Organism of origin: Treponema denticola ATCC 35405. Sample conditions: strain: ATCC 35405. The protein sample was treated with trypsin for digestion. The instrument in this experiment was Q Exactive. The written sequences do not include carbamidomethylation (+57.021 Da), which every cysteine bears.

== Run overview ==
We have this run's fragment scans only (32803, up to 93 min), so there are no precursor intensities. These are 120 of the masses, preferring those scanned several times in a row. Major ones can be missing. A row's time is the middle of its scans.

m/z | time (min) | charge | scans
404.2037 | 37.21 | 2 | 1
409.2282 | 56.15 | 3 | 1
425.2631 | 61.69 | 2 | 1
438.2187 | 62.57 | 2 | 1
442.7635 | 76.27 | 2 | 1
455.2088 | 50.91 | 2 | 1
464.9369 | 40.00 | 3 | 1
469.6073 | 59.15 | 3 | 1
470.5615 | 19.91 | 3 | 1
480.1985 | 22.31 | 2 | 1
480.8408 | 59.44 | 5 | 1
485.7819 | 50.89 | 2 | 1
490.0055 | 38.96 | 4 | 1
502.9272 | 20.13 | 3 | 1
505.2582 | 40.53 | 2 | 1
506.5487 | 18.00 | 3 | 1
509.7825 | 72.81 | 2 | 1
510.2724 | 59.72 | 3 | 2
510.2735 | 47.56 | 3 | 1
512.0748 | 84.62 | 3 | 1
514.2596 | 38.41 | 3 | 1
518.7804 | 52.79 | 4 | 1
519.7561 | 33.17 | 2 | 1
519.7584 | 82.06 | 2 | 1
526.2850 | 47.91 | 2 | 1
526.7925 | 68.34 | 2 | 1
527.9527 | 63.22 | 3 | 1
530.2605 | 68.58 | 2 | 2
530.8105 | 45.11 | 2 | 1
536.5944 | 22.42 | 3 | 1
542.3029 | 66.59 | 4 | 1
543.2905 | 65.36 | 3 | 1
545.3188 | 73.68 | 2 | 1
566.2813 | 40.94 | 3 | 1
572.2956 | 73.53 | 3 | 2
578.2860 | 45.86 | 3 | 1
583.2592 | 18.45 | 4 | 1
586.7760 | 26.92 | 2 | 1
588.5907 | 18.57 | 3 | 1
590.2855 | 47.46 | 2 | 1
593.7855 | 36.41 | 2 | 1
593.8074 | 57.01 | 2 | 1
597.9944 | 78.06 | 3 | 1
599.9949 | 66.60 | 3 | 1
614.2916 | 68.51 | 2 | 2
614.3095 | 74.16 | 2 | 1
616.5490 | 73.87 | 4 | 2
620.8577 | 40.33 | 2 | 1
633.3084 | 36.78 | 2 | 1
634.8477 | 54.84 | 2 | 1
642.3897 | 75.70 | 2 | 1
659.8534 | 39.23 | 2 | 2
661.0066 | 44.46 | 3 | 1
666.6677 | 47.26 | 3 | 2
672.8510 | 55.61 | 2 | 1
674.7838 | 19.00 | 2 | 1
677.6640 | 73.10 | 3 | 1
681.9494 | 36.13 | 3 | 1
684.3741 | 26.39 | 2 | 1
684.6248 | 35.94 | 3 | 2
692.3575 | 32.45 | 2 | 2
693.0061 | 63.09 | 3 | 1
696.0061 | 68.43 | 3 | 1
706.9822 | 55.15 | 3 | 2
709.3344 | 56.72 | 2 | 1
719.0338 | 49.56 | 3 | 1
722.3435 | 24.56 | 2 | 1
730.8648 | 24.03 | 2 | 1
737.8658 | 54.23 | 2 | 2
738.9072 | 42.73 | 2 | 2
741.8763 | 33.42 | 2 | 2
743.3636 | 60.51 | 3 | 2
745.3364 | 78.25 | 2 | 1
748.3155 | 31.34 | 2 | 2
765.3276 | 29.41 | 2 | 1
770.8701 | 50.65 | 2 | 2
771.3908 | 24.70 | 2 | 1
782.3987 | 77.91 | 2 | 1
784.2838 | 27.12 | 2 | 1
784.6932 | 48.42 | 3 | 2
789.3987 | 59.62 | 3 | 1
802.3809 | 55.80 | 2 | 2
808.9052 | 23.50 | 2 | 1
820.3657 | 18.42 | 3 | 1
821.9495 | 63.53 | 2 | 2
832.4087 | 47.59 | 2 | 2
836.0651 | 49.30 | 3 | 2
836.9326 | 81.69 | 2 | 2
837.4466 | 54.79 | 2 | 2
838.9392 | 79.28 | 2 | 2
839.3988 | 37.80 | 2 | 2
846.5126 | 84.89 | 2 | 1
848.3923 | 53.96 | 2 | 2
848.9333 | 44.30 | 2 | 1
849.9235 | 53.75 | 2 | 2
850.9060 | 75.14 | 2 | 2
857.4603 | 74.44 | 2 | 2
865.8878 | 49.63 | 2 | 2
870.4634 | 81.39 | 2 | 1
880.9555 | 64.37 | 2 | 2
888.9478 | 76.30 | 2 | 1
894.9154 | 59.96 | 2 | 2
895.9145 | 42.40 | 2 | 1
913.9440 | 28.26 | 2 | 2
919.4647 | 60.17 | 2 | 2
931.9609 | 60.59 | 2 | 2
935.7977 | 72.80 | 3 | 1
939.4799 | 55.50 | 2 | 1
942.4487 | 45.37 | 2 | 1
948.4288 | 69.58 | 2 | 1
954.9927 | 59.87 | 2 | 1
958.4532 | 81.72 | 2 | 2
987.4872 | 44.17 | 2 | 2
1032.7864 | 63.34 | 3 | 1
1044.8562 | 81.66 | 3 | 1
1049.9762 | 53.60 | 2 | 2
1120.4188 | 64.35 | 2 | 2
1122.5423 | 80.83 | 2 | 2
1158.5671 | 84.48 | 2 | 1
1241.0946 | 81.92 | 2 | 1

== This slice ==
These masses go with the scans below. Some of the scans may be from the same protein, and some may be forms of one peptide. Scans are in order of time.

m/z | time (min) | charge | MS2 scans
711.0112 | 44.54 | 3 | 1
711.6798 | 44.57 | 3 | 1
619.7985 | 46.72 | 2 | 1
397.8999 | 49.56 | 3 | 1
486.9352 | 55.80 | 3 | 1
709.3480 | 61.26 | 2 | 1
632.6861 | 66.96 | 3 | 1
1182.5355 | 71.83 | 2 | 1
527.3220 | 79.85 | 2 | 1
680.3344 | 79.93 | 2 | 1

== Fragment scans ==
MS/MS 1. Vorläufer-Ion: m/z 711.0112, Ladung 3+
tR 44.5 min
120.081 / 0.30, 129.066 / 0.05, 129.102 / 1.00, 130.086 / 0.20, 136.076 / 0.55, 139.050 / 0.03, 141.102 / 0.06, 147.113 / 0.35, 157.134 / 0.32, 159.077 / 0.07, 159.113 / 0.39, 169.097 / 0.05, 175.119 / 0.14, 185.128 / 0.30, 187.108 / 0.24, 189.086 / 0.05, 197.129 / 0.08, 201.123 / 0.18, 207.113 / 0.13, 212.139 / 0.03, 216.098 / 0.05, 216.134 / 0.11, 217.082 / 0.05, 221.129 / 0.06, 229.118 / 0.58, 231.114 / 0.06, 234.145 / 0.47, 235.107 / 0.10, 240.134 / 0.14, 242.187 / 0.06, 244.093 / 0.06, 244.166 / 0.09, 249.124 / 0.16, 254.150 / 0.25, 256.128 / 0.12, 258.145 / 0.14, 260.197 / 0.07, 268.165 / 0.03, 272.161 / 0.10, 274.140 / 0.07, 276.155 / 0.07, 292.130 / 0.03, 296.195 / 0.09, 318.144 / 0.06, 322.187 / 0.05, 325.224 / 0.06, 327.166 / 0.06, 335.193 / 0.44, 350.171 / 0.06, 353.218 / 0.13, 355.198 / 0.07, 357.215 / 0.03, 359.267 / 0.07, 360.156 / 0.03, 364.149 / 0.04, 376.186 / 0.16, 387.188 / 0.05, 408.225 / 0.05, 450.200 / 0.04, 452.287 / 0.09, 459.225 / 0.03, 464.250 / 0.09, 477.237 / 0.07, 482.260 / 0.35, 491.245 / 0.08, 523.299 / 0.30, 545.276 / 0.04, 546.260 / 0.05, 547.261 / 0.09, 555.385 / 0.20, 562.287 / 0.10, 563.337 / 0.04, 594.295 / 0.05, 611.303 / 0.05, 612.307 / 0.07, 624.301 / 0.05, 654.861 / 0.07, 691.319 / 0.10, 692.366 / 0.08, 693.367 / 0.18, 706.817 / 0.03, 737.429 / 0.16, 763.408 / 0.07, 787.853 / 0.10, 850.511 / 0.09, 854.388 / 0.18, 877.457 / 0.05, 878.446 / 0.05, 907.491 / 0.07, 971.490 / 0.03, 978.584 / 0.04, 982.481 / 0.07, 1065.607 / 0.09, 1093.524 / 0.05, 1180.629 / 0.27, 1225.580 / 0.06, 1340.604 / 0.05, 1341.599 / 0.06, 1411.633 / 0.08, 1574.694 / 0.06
Top candidate: LASVSVYADDQKYEASQEK (99%)
Peaks accounted for: [(147.113, "y_1"), (276.155, "y_2"), (491.245, "y_4"), (562.287, "y_5"), (691.319, "y_6"), (854.388, "y_7"), (982.481, "y_8"), (1225.580, "y_10"), (1340.604, "y_11"), (1411.633, "y_12"), (1574.694, "y_13"), (787.853, "y_13²⁺"), (185.128, "b_2"), (272.161, "b_3"), (129.102, "y_1-H2O"), (130.086, "y_1-NH3"), (258.145, "y_2-H2O"), (387.188, "y_3-NH3"), (1093.524, "y_9-NH3"), (547.261, "y_9-NH3²⁺"), (254.150, "b_3-H2O"), (353.218, "b_4-H2O"), (157.134, "a_2"), (244.166, "a_3"), (256.128, "int. SVS-H2O"), (274.140, "int. SVS"), (350.171, "int. SVY"), (364.149, "int. YEA"), (136.076, "imm(Y)"), (1341.599, "y_11 isotope")]

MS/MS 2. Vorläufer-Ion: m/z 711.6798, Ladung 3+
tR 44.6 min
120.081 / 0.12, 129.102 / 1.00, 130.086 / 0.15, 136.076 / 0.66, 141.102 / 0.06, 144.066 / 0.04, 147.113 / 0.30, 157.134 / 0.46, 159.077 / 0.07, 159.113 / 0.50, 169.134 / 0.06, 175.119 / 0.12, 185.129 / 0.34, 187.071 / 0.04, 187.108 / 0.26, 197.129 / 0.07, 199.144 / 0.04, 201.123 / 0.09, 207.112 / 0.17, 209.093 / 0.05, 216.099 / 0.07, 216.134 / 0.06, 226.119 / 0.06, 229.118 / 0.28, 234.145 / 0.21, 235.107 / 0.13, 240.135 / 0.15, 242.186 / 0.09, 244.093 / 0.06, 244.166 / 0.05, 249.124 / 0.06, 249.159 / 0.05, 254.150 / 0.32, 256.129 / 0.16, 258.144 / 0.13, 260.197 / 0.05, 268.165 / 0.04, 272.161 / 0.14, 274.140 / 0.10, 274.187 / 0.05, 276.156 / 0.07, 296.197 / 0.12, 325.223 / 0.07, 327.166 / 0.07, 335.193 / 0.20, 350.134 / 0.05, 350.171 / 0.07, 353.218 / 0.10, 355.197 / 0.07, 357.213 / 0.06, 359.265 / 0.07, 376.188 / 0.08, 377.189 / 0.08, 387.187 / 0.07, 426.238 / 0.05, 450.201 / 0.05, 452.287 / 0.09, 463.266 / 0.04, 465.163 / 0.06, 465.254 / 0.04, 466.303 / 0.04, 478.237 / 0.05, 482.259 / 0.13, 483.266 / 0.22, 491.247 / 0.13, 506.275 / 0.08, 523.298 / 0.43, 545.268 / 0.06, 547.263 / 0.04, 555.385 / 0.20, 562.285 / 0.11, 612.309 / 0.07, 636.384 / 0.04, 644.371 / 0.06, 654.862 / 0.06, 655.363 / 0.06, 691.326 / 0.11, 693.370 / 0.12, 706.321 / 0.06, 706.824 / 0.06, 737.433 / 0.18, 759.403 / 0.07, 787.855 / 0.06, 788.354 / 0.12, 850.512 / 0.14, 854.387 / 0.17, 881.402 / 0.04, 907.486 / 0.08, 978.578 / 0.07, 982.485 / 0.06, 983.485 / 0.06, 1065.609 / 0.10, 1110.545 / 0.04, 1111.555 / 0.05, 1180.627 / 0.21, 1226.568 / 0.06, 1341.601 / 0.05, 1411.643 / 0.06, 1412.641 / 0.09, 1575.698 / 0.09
Top candidate: LASVSVYADDQKYEASQEK via the M+2 peak (99%)
Peaks accounted for: [(147.113, "y_1"), (276.156, "y_2"), (491.247, "y_4"), (562.285, "y_5"), (691.326, "y_6"), (854.387, "y_7"), (982.485, "y_8"), (1110.545, "y_9"), (1411.643, "y_12"), (706.321, "y_12²⁺"), (787.855, "y_13²⁺"), (185.129, "b_2"), (272.161, "b_3"), (129.102, "y_1-H2O"), (130.086, "y_1-NH3"), (258.144, "y_2-H2O"), (387.187, "y_3-NH3"), (547.263, "y_9-NH3²⁺"), (254.150, "b_3-H2O"), (353.218, "b_4-H2O"), (157.134, "a_2"), (244.166, "a_3"), (256.129, "int. SVS-H2O"), (274.140, "int. SVS"), (350.134, "int. YAD"), (350.171, "int. SVY"), (465.163, "int. YADD"), (136.076, "imm(Y)"), (706.824, "y_12²⁺ isotope"), (788.354, "y_13²⁺ isotope"), (983.485, "y_8 isotope"), (1111.555, "y_9 isotope"), (1412.641, "y_12 isotope")]

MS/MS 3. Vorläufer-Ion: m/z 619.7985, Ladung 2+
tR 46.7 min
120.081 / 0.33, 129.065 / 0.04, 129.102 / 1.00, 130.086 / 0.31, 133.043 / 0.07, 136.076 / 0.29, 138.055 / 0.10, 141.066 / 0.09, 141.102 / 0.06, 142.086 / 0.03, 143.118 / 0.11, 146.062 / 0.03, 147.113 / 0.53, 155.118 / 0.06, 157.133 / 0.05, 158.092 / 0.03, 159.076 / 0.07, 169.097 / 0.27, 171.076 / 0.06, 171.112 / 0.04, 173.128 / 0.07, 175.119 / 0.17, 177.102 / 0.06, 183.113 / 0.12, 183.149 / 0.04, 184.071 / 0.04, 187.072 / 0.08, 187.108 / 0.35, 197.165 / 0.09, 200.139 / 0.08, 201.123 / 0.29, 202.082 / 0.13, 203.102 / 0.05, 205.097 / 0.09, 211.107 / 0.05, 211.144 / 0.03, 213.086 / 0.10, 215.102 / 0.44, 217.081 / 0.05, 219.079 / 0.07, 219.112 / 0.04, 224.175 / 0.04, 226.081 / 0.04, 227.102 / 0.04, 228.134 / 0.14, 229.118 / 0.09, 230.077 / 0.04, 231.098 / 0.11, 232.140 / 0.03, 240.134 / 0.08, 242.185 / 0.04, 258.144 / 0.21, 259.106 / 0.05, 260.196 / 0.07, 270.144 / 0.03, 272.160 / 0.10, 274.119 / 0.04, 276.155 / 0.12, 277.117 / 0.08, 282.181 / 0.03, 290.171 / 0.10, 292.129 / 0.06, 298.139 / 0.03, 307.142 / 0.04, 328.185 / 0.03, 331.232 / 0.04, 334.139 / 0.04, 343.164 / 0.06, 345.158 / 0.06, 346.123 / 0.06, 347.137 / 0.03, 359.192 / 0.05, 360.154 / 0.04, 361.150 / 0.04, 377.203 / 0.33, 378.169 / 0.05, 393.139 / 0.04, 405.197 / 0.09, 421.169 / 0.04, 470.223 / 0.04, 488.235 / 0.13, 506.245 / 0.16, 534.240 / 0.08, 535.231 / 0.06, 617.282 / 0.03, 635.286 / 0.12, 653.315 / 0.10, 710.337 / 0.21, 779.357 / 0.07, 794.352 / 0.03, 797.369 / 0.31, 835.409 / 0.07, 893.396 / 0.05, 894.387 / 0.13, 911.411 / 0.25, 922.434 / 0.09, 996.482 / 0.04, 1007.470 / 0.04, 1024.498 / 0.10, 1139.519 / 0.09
Top candidate: VDLNSGFETEK (99%)
Peaks accounted for: [(147.113, "y_1"), (276.155, "y_2"), (377.203, "y_3"), (506.245, "y_4"), (653.315, "y_5"), (710.337, "y_6"), (797.369, "y_7"), (911.411, "y_8"), (1024.498, "y_9"), (1139.519, "y_10"), (215.102, "b_2"), (328.185, "b_3"), (129.102, "y_1-H2O"), (130.086, "y_1-NH3"), (258.144, "y_2-H2O"), (359.192, "y_3-H2O"), (488.235, "y_4-H2O"), (779.357, "y_7-H2O"), (893.396, "y_8-H2O"), (894.387, "y_8-NH3"), (1007.470, "y_9-NH3"), (187.108, "a_2"), (177.102, "int. GF-CO"), (184.071, "int. NS-H2O"), (200.139, "int. LN-CO"), (201.123, "int. DL-CO"), (202.082, "int. NS"), (203.102, "int. ET-CO"), (205.097, "int. GF"), (213.086, "int. ET-H2O"), (228.134, "int. LN"), (229.118, "int. DL"), (231.098, "int. ET"), (259.106, "int. FE-H2O"), (274.119, "int. SGF-H2O"), (277.117, "int. FE"), (292.129, "int. SGF"), (334.139, "int. GFE"), (421.169, "int. SGFE"), (120.081, "imm(F)")]

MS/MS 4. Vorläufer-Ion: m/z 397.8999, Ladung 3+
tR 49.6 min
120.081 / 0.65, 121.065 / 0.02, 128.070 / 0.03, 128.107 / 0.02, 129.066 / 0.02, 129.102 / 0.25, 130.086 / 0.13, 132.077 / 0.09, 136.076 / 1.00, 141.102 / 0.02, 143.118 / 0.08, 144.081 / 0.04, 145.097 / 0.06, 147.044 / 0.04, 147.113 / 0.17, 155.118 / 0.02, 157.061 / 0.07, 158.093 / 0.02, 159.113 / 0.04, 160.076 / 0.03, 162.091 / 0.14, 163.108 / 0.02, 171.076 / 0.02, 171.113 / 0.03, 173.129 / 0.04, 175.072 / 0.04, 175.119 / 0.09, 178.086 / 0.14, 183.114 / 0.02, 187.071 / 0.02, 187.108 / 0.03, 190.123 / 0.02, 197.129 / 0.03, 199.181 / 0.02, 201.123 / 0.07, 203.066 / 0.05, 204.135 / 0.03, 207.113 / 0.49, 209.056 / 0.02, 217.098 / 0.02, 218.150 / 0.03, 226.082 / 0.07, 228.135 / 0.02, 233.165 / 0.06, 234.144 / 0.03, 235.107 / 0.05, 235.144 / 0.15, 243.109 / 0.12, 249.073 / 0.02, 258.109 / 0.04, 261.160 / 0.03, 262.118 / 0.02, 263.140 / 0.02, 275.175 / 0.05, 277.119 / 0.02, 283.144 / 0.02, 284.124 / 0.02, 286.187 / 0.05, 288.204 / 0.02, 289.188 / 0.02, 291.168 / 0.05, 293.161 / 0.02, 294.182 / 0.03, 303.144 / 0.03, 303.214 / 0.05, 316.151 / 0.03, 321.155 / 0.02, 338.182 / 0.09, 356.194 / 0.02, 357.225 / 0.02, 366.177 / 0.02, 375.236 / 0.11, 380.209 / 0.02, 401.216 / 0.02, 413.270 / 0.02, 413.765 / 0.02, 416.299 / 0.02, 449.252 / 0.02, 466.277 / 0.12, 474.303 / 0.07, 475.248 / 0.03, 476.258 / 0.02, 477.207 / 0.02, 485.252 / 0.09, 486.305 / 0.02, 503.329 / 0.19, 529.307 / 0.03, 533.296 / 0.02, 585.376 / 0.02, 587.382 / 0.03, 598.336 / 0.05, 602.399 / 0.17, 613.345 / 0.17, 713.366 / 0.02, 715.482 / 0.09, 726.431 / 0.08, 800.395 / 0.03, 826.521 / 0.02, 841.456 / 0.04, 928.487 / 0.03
Top candidate: SFNQLVSLRK (99%)
Peaks accounted for: [(147.113, "y_1"), (303.214, "y_2"), (416.299, "y_3"), (503.329, "y_4"), (602.399, "y_5"), (715.482, "y_6"), (235.107, "b_2"), (477.207, "b_4"), (129.102, "y_1-H2O"), (130.086, "y_1-NH3"), (286.187, "y_2-NH3"), (486.305, "y_4-NH3"), (585.376, "y_5-NH3"), (826.521, "y_7-NH3"), (413.270, "y_7-H2O²⁺"), (217.098, "b_2-H2O"), (207.113, "a_2"), (321.155, "a_3"), (356.194, "int. NQL"), (357.225, "int. SLR"), (120.081, "imm(F)")]
Likely co-fragmented peptide: YVSDLFYRK (3+), giving b_2 263.140, y_3 466.277, y_4 613.345, y_5 726.431, y_6 841.456, y_7 928.487

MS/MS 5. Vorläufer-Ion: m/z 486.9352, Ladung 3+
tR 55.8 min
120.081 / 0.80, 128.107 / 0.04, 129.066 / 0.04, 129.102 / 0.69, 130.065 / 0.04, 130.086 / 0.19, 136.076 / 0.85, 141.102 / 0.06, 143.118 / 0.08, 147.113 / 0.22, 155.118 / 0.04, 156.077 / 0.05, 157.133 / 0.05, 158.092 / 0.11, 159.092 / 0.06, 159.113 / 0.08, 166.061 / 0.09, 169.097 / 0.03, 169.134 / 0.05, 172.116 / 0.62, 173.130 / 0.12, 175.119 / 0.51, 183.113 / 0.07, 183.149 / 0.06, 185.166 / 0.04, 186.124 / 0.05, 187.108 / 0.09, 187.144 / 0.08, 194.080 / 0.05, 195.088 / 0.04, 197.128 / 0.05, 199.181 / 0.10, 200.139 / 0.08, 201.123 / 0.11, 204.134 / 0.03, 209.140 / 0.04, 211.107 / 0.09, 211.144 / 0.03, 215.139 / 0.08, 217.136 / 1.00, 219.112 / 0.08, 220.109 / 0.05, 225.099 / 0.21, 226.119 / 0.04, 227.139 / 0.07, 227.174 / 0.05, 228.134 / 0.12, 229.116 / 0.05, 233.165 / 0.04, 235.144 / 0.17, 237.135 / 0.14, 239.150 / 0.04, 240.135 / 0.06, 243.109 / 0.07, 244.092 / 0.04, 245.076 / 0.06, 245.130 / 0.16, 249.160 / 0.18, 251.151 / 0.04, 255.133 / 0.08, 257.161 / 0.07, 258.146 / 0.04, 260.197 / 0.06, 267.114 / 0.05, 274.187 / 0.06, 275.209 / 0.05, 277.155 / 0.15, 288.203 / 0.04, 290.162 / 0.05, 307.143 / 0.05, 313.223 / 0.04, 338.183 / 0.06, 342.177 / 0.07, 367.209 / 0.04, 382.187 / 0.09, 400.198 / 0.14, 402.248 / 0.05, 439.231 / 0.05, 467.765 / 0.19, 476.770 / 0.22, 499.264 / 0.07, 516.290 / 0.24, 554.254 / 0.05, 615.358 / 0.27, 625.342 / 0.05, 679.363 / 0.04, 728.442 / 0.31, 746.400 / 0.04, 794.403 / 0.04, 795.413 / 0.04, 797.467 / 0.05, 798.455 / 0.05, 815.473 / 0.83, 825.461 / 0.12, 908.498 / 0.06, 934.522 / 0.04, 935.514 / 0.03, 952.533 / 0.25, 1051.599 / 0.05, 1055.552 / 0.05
Top candidate: MIYVHSLVNQVR (99%)
Peaks accounted for: [(175.119, "y_1"), (274.187, "y_2"), (402.248, "y_3"), (516.290, "y_4"), (615.358, "y_5"), (728.442, "y_6"), (815.473, "y_7"), (952.533, "y_8"), (476.770, "y_8²⁺"), (1051.599, "y_9"), (245.130, "b_2"), (158.092, "y_1-NH3"), (257.161, "y_2-NH3"), (499.264, "y_4-NH3"), (797.467, "y_7-H2O"), (798.455, "y_7-NH3"), (934.522, "y_8-H2O"), (935.514, "y_8-NH3"), (467.765, "y_8-H2O²⁺"), (217.136, "a_2"), (173.130, "int. SL-CO"), (183.113, "int. SL-H2O"), (200.139, "int. QV-CO"), (201.123, "int. SL"), (209.140, "int. VH-CO"), (225.099, "int. HS"), (228.134, "int. QV"), (237.135, "int. VH"), (243.109, "int. NQ"), (249.160, "int. IY-CO"), (277.155, "int. IY"), (338.183, "int. HSL"), (342.177, "int. VNQ"), (400.198, "int. YVH"), (136.076, "imm(Y)")]

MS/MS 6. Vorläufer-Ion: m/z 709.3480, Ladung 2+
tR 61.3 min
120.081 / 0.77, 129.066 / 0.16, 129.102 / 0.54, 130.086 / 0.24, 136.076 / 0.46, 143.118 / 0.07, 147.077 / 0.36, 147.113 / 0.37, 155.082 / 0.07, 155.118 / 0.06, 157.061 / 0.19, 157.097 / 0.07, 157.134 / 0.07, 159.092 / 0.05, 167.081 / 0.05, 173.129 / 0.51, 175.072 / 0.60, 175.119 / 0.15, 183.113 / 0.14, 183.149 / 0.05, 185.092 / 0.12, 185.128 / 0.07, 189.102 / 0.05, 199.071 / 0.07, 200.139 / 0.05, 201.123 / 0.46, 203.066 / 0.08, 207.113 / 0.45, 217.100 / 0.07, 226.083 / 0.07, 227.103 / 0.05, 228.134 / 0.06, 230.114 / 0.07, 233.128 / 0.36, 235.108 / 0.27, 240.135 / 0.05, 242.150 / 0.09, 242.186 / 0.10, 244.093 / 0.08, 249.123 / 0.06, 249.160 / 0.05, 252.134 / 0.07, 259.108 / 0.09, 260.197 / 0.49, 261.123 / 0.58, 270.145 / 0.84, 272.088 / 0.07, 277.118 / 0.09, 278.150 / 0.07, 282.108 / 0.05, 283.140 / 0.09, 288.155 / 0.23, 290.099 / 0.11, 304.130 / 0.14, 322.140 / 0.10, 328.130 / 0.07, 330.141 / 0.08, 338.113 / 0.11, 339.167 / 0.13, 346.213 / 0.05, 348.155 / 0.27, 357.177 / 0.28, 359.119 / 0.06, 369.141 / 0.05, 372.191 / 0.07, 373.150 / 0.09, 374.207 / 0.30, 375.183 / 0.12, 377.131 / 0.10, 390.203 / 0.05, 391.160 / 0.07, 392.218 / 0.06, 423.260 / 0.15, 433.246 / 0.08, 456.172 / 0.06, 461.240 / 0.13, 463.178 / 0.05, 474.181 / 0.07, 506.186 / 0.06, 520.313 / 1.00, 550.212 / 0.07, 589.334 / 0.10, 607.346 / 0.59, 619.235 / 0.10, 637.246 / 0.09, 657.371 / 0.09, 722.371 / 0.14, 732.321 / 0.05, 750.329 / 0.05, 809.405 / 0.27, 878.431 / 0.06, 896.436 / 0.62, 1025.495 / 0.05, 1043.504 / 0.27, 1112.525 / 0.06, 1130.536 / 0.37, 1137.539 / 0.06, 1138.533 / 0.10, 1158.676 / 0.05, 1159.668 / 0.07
Top candidate: SSLSFSSDSPYLK (99%)
Peaks accounted for: [(147.113, "y_1"), (260.197, "y_2"), (423.260, "y_3"), (520.313, "y_4"), (607.346, "y_5"), (722.371, "y_6"), (809.405, "y_7"), (896.436, "y_8"), (1043.504, "y_9"), (1130.536, "y_10"), (175.072, "b_2"), (288.155, "b_3"), (129.102, "y_1-H2O"), (130.086, "y_1-NH3"), (242.186, "y_2-H2O"), (589.334, "y_5-H2O"), (878.431, "y_8-H2O"), (1025.495, "y_9-H2O"), (1112.525, "y_10-H2O"), (157.061, "b_2-H2O"), (270.145, "b_3-H2O"), (357.177, "b_4-H2O"), (147.077, "a_2"), (157.097, "int. SP-CO"), (167.081, "int. SP-H2O"), (173.129, "int. SL-CO"), (183.113, "int. SL-H2O"), (185.092, "int. SP"), (201.123, "int. SL"), (203.066, "int. SD"), (207.113, "int. SF-CO"), (233.128, "int. PY-CO"), (235.108, "int. SF"), (261.123, "int. PY"), (272.088, "int. SSD-H2O"), (290.099, "int. SSD"), (304.130, "int. SFS-H2O"), (322.140, "int. SFS"), (348.155, "int. SPY"), (374.207, "int. PYL"), (377.131, "int. SSDS"), (461.240, "int. SPYL"), (120.081, "imm(F)"), (136.076, "imm(Y)")]

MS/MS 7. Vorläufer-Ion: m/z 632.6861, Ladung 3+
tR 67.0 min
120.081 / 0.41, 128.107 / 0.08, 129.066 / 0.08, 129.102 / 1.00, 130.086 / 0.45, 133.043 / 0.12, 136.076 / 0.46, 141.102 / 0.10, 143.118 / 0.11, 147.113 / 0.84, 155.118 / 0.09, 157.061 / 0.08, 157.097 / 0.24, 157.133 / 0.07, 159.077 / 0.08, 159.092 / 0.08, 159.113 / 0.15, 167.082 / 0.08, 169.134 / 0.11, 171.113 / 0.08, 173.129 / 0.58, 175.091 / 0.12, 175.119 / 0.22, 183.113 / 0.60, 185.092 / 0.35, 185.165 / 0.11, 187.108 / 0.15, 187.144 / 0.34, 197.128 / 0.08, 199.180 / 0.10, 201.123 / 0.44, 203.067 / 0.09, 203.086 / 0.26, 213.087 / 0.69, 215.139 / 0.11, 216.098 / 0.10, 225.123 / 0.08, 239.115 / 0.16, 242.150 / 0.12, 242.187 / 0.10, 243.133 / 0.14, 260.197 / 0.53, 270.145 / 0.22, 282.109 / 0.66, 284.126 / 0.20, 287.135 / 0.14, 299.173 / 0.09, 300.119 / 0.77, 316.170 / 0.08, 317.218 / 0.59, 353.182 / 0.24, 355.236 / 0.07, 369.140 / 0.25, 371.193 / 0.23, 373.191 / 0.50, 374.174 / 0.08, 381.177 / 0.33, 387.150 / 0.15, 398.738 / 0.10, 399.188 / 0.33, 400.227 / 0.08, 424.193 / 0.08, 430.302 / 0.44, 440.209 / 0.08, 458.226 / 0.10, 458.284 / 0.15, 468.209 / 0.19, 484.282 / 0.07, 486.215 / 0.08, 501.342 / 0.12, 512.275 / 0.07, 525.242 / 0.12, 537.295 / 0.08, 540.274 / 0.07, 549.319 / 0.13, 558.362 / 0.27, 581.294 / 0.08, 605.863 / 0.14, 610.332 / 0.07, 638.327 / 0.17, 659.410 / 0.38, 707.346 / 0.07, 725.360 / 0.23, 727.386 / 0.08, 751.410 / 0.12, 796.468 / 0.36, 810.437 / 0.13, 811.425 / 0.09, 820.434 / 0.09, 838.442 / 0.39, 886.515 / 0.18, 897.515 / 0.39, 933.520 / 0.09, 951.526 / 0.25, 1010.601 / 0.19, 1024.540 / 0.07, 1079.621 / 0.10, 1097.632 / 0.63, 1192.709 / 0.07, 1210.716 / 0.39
Top candidate: ISSPDSVISLTHTGQIIK (99%)
Peaks accounted for: [(147.113, "y_1"), (260.197, "y_2"), (187.144, "y_3²⁺"), (501.342, "y_4"), (558.362, "y_5"), (659.410, "y_6"), (796.468, "y_7"), (398.738, "y_7²⁺"), (897.515, "y_8"), (1010.601, "y_9"), (1097.632, "y_10"), (549.319, "y_10²⁺"), (1210.716, "y_11"), (605.863, "y_11²⁺"), (201.123, "b_2"), (129.102, "y_1-H2O"), (130.086, "y_1-NH3"), (242.187, "y_2-H2O"), (1079.621, "y_10-H2O"), (1192.709, "y_11-H2O"), (183.113, "b_2-H2O"), (270.145, "b_3-H2O"), (173.129, "a_2"), (282.109, "int. SPD-H2O"), (287.135, "int. TGQ"), (299.173, "int. GQI"), (300.119, "int. SPD"), (355.236, "int. QII"), (387.150, "int. SSPD"), (399.188, "int. PDSV"), (424.193, "int. HTGQ"), (512.275, "int. PDSVI")]

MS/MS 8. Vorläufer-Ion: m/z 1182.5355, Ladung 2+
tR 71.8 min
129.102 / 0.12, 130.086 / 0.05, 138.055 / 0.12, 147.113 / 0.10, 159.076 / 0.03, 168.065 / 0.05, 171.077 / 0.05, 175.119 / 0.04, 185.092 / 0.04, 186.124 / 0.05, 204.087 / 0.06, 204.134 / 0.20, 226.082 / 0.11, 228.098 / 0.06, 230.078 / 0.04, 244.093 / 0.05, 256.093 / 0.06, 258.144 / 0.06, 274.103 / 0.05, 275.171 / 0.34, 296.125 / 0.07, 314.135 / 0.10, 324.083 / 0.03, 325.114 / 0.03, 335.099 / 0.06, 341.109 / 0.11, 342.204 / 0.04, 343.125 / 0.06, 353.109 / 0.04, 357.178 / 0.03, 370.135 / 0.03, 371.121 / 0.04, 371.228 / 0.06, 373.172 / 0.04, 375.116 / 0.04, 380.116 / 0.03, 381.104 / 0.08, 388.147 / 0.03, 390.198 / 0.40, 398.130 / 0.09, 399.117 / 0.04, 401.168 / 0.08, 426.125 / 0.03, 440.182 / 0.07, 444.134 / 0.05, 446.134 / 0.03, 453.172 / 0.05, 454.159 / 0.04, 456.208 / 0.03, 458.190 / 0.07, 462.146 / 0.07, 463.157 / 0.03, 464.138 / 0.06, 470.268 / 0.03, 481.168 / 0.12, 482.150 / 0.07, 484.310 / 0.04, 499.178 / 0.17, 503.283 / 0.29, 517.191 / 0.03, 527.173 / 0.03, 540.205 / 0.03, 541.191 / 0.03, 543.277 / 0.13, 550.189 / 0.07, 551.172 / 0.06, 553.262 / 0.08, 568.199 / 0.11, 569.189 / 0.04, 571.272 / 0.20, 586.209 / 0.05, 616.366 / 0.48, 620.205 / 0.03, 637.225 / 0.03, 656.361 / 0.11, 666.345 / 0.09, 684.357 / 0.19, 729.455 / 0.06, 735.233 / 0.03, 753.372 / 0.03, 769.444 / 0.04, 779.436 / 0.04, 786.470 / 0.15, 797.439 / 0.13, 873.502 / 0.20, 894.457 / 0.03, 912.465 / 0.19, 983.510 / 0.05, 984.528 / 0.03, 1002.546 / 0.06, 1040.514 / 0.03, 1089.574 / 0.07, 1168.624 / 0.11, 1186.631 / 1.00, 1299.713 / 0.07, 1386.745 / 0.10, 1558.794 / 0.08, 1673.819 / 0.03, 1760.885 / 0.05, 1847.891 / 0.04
Top candidate: ENDGTSSDGDSLPSESGILLDAGK (99%)
Peaks accounted for: [(147.113, "y_1"), (204.134, "y_2"), (275.171, "y_3"), (390.198, "y_4"), (503.283, "y_5"), (616.366, "y_6"), (729.455, "y_7"), (786.470, "y_8"), (873.502, "y_9"), (1002.546, "y_10"), (1089.574, "y_11"), (1186.631, "y_12"), (1299.713, "y_13"), (1386.745, "y_14"), (1558.794, "y_16"), (1673.819, "y_17"), (1847.891, "y_19"), (244.093, "b_2"), (517.191, "b_5"), (129.102, "y_1-H2O"), (130.086, "y_1-NH3"), (186.124, "y_2-H2O"), (258.144, "y_3-NH3"), (373.172, "y_4-NH3"), (769.444, "y_8-NH3"), (984.528, "y_10-H2O"), (1168.624, "y_12-H2O"), (226.082, "b_2-H2O"), (341.109, "b_3-H2O"), (398.130, "b_4-H2O"), (399.117, "b_4-NH3"), (499.178, "b_5-H2O"), (586.209, "b_6-H2O"), (159.076, "int. GT"), (185.092, "int. PS"), (230.078, "int. ND"), (256.093, "int. DGT-H2O"), (274.103, "int. DGT"), (296.125, "int. PSE-H2O"), (314.135, "int. PSE"), (342.204, "int. LLD"), (357.178, "int. LDAG"), (371.228, "int. SGIL"), (375.116, "int. SDGD"), (388.147, "int. NDGT"), (401.168, "int. PSES"), (458.190, "int. PSESG"), (571.272, "int. PSESGI")]

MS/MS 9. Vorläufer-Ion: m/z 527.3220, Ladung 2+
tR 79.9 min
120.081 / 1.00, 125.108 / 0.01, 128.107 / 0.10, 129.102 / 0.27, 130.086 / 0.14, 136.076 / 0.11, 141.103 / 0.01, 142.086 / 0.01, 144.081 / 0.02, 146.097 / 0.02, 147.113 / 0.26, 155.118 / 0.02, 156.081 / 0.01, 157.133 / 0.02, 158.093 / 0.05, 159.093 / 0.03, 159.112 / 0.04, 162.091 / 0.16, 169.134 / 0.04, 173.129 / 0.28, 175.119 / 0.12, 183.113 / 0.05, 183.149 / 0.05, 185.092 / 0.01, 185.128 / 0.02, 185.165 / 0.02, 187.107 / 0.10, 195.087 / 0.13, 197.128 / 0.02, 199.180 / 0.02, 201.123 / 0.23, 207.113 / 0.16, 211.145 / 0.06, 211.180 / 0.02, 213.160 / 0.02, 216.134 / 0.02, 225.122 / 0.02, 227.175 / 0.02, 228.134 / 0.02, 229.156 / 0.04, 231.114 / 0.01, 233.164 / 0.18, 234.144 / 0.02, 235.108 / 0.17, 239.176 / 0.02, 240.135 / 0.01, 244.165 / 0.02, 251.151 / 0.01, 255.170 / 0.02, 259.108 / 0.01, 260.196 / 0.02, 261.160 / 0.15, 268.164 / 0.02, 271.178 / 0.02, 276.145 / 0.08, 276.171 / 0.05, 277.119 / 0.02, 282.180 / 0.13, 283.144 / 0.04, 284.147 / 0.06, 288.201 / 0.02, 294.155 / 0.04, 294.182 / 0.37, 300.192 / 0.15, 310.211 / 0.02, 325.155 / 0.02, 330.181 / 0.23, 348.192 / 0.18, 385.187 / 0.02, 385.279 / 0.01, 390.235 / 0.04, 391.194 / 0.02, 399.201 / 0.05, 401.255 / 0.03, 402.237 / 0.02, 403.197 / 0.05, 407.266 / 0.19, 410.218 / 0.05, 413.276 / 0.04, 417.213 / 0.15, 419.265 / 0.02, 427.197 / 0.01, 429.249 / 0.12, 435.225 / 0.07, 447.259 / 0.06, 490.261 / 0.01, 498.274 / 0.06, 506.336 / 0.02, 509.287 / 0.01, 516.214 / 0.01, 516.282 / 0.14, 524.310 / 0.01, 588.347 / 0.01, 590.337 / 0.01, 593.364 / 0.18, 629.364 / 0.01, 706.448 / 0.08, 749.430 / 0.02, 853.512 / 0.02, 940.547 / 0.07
Top candidate: ISFLSVIFK (99%)
Peaks accounted for: [(147.113, "y_1"), (294.182, "y_2"), (407.266, "y_3"), (506.336, "y_4"), (593.364, "y_5"), (706.448, "y_6"), (853.512, "y_7"), (940.547, "y_8"), (201.123, "b_2"), (348.192, "b_3"), (129.102, "y_1-H2O"), (130.086, "y_1-NH3"), (276.171, "y_2-H2O"), (390.235, "y_3-NH3"), (183.113, "b_2-H2O"), (330.181, "b_3-H2O"), (629.364, "b_6-H2O"), (173.129, "a_2"), (159.112, "int. SV-CO"), (185.165, "int. VI-CO"), (187.107, "int. SV"), (207.113, "int. SF-CO"), (213.160, "int. VI"), (233.164, "int. FL-CO"), (235.108, "int. SF"), (261.160, "int. FL"), (282.180, "int. LSV-H2O"), (300.192, "int. LSV"), (413.276, "int. LSVI"), (435.225, "int. SFLS"), (447.259, "int. FLSV"), (120.081, "imm(F)")]

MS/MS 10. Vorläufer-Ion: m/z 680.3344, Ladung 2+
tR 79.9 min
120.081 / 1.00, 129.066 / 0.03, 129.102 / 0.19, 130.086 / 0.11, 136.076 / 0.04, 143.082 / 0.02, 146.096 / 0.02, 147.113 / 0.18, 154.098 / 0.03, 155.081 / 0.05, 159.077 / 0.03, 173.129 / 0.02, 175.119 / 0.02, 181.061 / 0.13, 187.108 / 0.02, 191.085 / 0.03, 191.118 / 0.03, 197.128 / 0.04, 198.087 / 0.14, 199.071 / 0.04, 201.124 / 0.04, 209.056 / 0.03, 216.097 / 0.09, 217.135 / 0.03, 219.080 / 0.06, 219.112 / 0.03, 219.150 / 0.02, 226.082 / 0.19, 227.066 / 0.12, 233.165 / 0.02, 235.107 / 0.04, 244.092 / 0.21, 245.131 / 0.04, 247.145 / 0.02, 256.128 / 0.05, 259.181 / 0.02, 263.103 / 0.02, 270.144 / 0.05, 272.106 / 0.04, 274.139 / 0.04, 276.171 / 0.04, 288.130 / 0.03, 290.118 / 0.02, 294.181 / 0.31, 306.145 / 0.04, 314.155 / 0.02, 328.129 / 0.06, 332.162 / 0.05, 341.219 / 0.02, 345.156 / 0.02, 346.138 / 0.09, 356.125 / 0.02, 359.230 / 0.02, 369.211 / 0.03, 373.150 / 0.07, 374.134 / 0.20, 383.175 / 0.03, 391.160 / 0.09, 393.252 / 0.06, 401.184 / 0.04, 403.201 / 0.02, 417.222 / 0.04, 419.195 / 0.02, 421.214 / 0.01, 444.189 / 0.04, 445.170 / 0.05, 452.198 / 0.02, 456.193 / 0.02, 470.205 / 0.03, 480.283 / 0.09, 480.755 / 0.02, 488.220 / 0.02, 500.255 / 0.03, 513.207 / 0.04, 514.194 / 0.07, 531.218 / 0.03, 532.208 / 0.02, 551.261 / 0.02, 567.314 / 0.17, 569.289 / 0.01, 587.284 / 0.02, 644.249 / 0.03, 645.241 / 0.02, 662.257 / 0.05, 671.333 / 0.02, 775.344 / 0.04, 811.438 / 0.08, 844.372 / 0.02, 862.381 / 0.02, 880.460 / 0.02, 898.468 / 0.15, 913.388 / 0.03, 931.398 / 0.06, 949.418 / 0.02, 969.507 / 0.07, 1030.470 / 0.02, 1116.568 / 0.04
Top candidate: QDFASMLSSVFK (99%)
Peaks accounted for: [(147.113, "y_1"), (294.181, "y_2"), (393.252, "y_3"), (480.283, "y_4"), (567.314, "y_5"), (811.438, "y_7"), (898.468, "y_8"), (969.507, "y_9"), (1116.568, "y_10"), (244.092, "b_2"), (391.160, "b_3"), (129.102, "y_1-H2O"), (130.086, "y_1-NH3"), (276.171, "y_2-H2O"), (880.460, "y_8-H2O"), (226.082, "b_2-H2O"), (227.066, "b_2-NH3"), (373.150, "b_3-H2O"), (374.134, "b_3-NH3"), (444.189, "b_4-H2O"), (445.170, "b_4-NH3"), (531.218, "b_5-H2O"), (532.208, "b_5-NH3"), (662.257, "b_6-H2O"), (775.344, "b_7-H2O"), (862.381, "b_8-H2O"), (216.097, "a_2"), (671.333, "parent-H2O²⁺"), (159.077, "int. AS"), (173.129, "int. LS-CO"), (187.108, "int. SV"), (191.085, "int. SM-CO"), (191.118, "int. FA-CO"), (201.124, "int. LS"), (217.135, "int. ML-CO"), (219.080, "int. SM"), (219.112, "int. FA"), (219.150, "int. VF-CO"), (235.107, "int. DF-CO"), (245.131, "int. ML"), (247.145, "int. VF"), (256.128, "int. SSV-H2O"), (263.103, "int. DF"), (272.106, "int. ASM-H2O"), (274.139, "int. SSV"), (290.118, "int. ASM"), (306.145, "int. FAS"), (314.155, "int. SML-H2O"), (332.162, "int. SML"), (403.201, "int. ASML"), (419.195, "int. SMLS"), (120.081, "imm(F)")]

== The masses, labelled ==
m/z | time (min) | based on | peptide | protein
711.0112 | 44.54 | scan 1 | LASVSVYADDQKYEASQEK | Glycosyl hydrolase, family 57 (Q73MW1)
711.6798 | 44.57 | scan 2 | LASVSVYADDQKYEASQEK via the M+2 peak | Glycosyl hydrolase, family 57 (Q73MW1)
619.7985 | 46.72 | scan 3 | VDLNSGFETEK | Glycosyl hydrolase, family 57 (Q73MW1)
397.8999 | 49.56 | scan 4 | SFNQLVSLRK | Glycosyl hydrolase, family 57 (Q73MW1)
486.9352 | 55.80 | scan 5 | MIYVHSLVNQVR | Glycosyl hydrolase, family 57 (Q73MW1)
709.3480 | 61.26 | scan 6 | SSLSFSSDSPYLK | Flagellar protein (F7IU54)
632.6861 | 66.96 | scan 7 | ISSPDSVISLTHTGQIIK | Glycosyl hydrolase, family 57 (Q73MW1)
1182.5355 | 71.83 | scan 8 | ENDGTSSDGDSLPSESGILLDAGK | Flagellar protein (F7IU54)
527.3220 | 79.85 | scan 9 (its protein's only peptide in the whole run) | ISFLSVIFK | HD domain protein (Q73NB4) (rests on one peptide)
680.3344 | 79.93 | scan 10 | QDFASMLSSVFK | Flagellar protein (F7IU54)

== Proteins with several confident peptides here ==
- Scans 1, 2, 3, 4, 5 and 7: 5 peptides of Glycosyl hydrolase, family 57 (TDE_1395, Q73MW1). These scans cover residues 238-255, 297-308, 476-485, 527-545 and 602-612 of its 627 residues.
- Scans 6, 8 and 10: 3 peptides of Flagellar protein (TDE_2761, F7IU54). These scans cover residues 22-45, 104-116 and 176-187 of its 219 residues.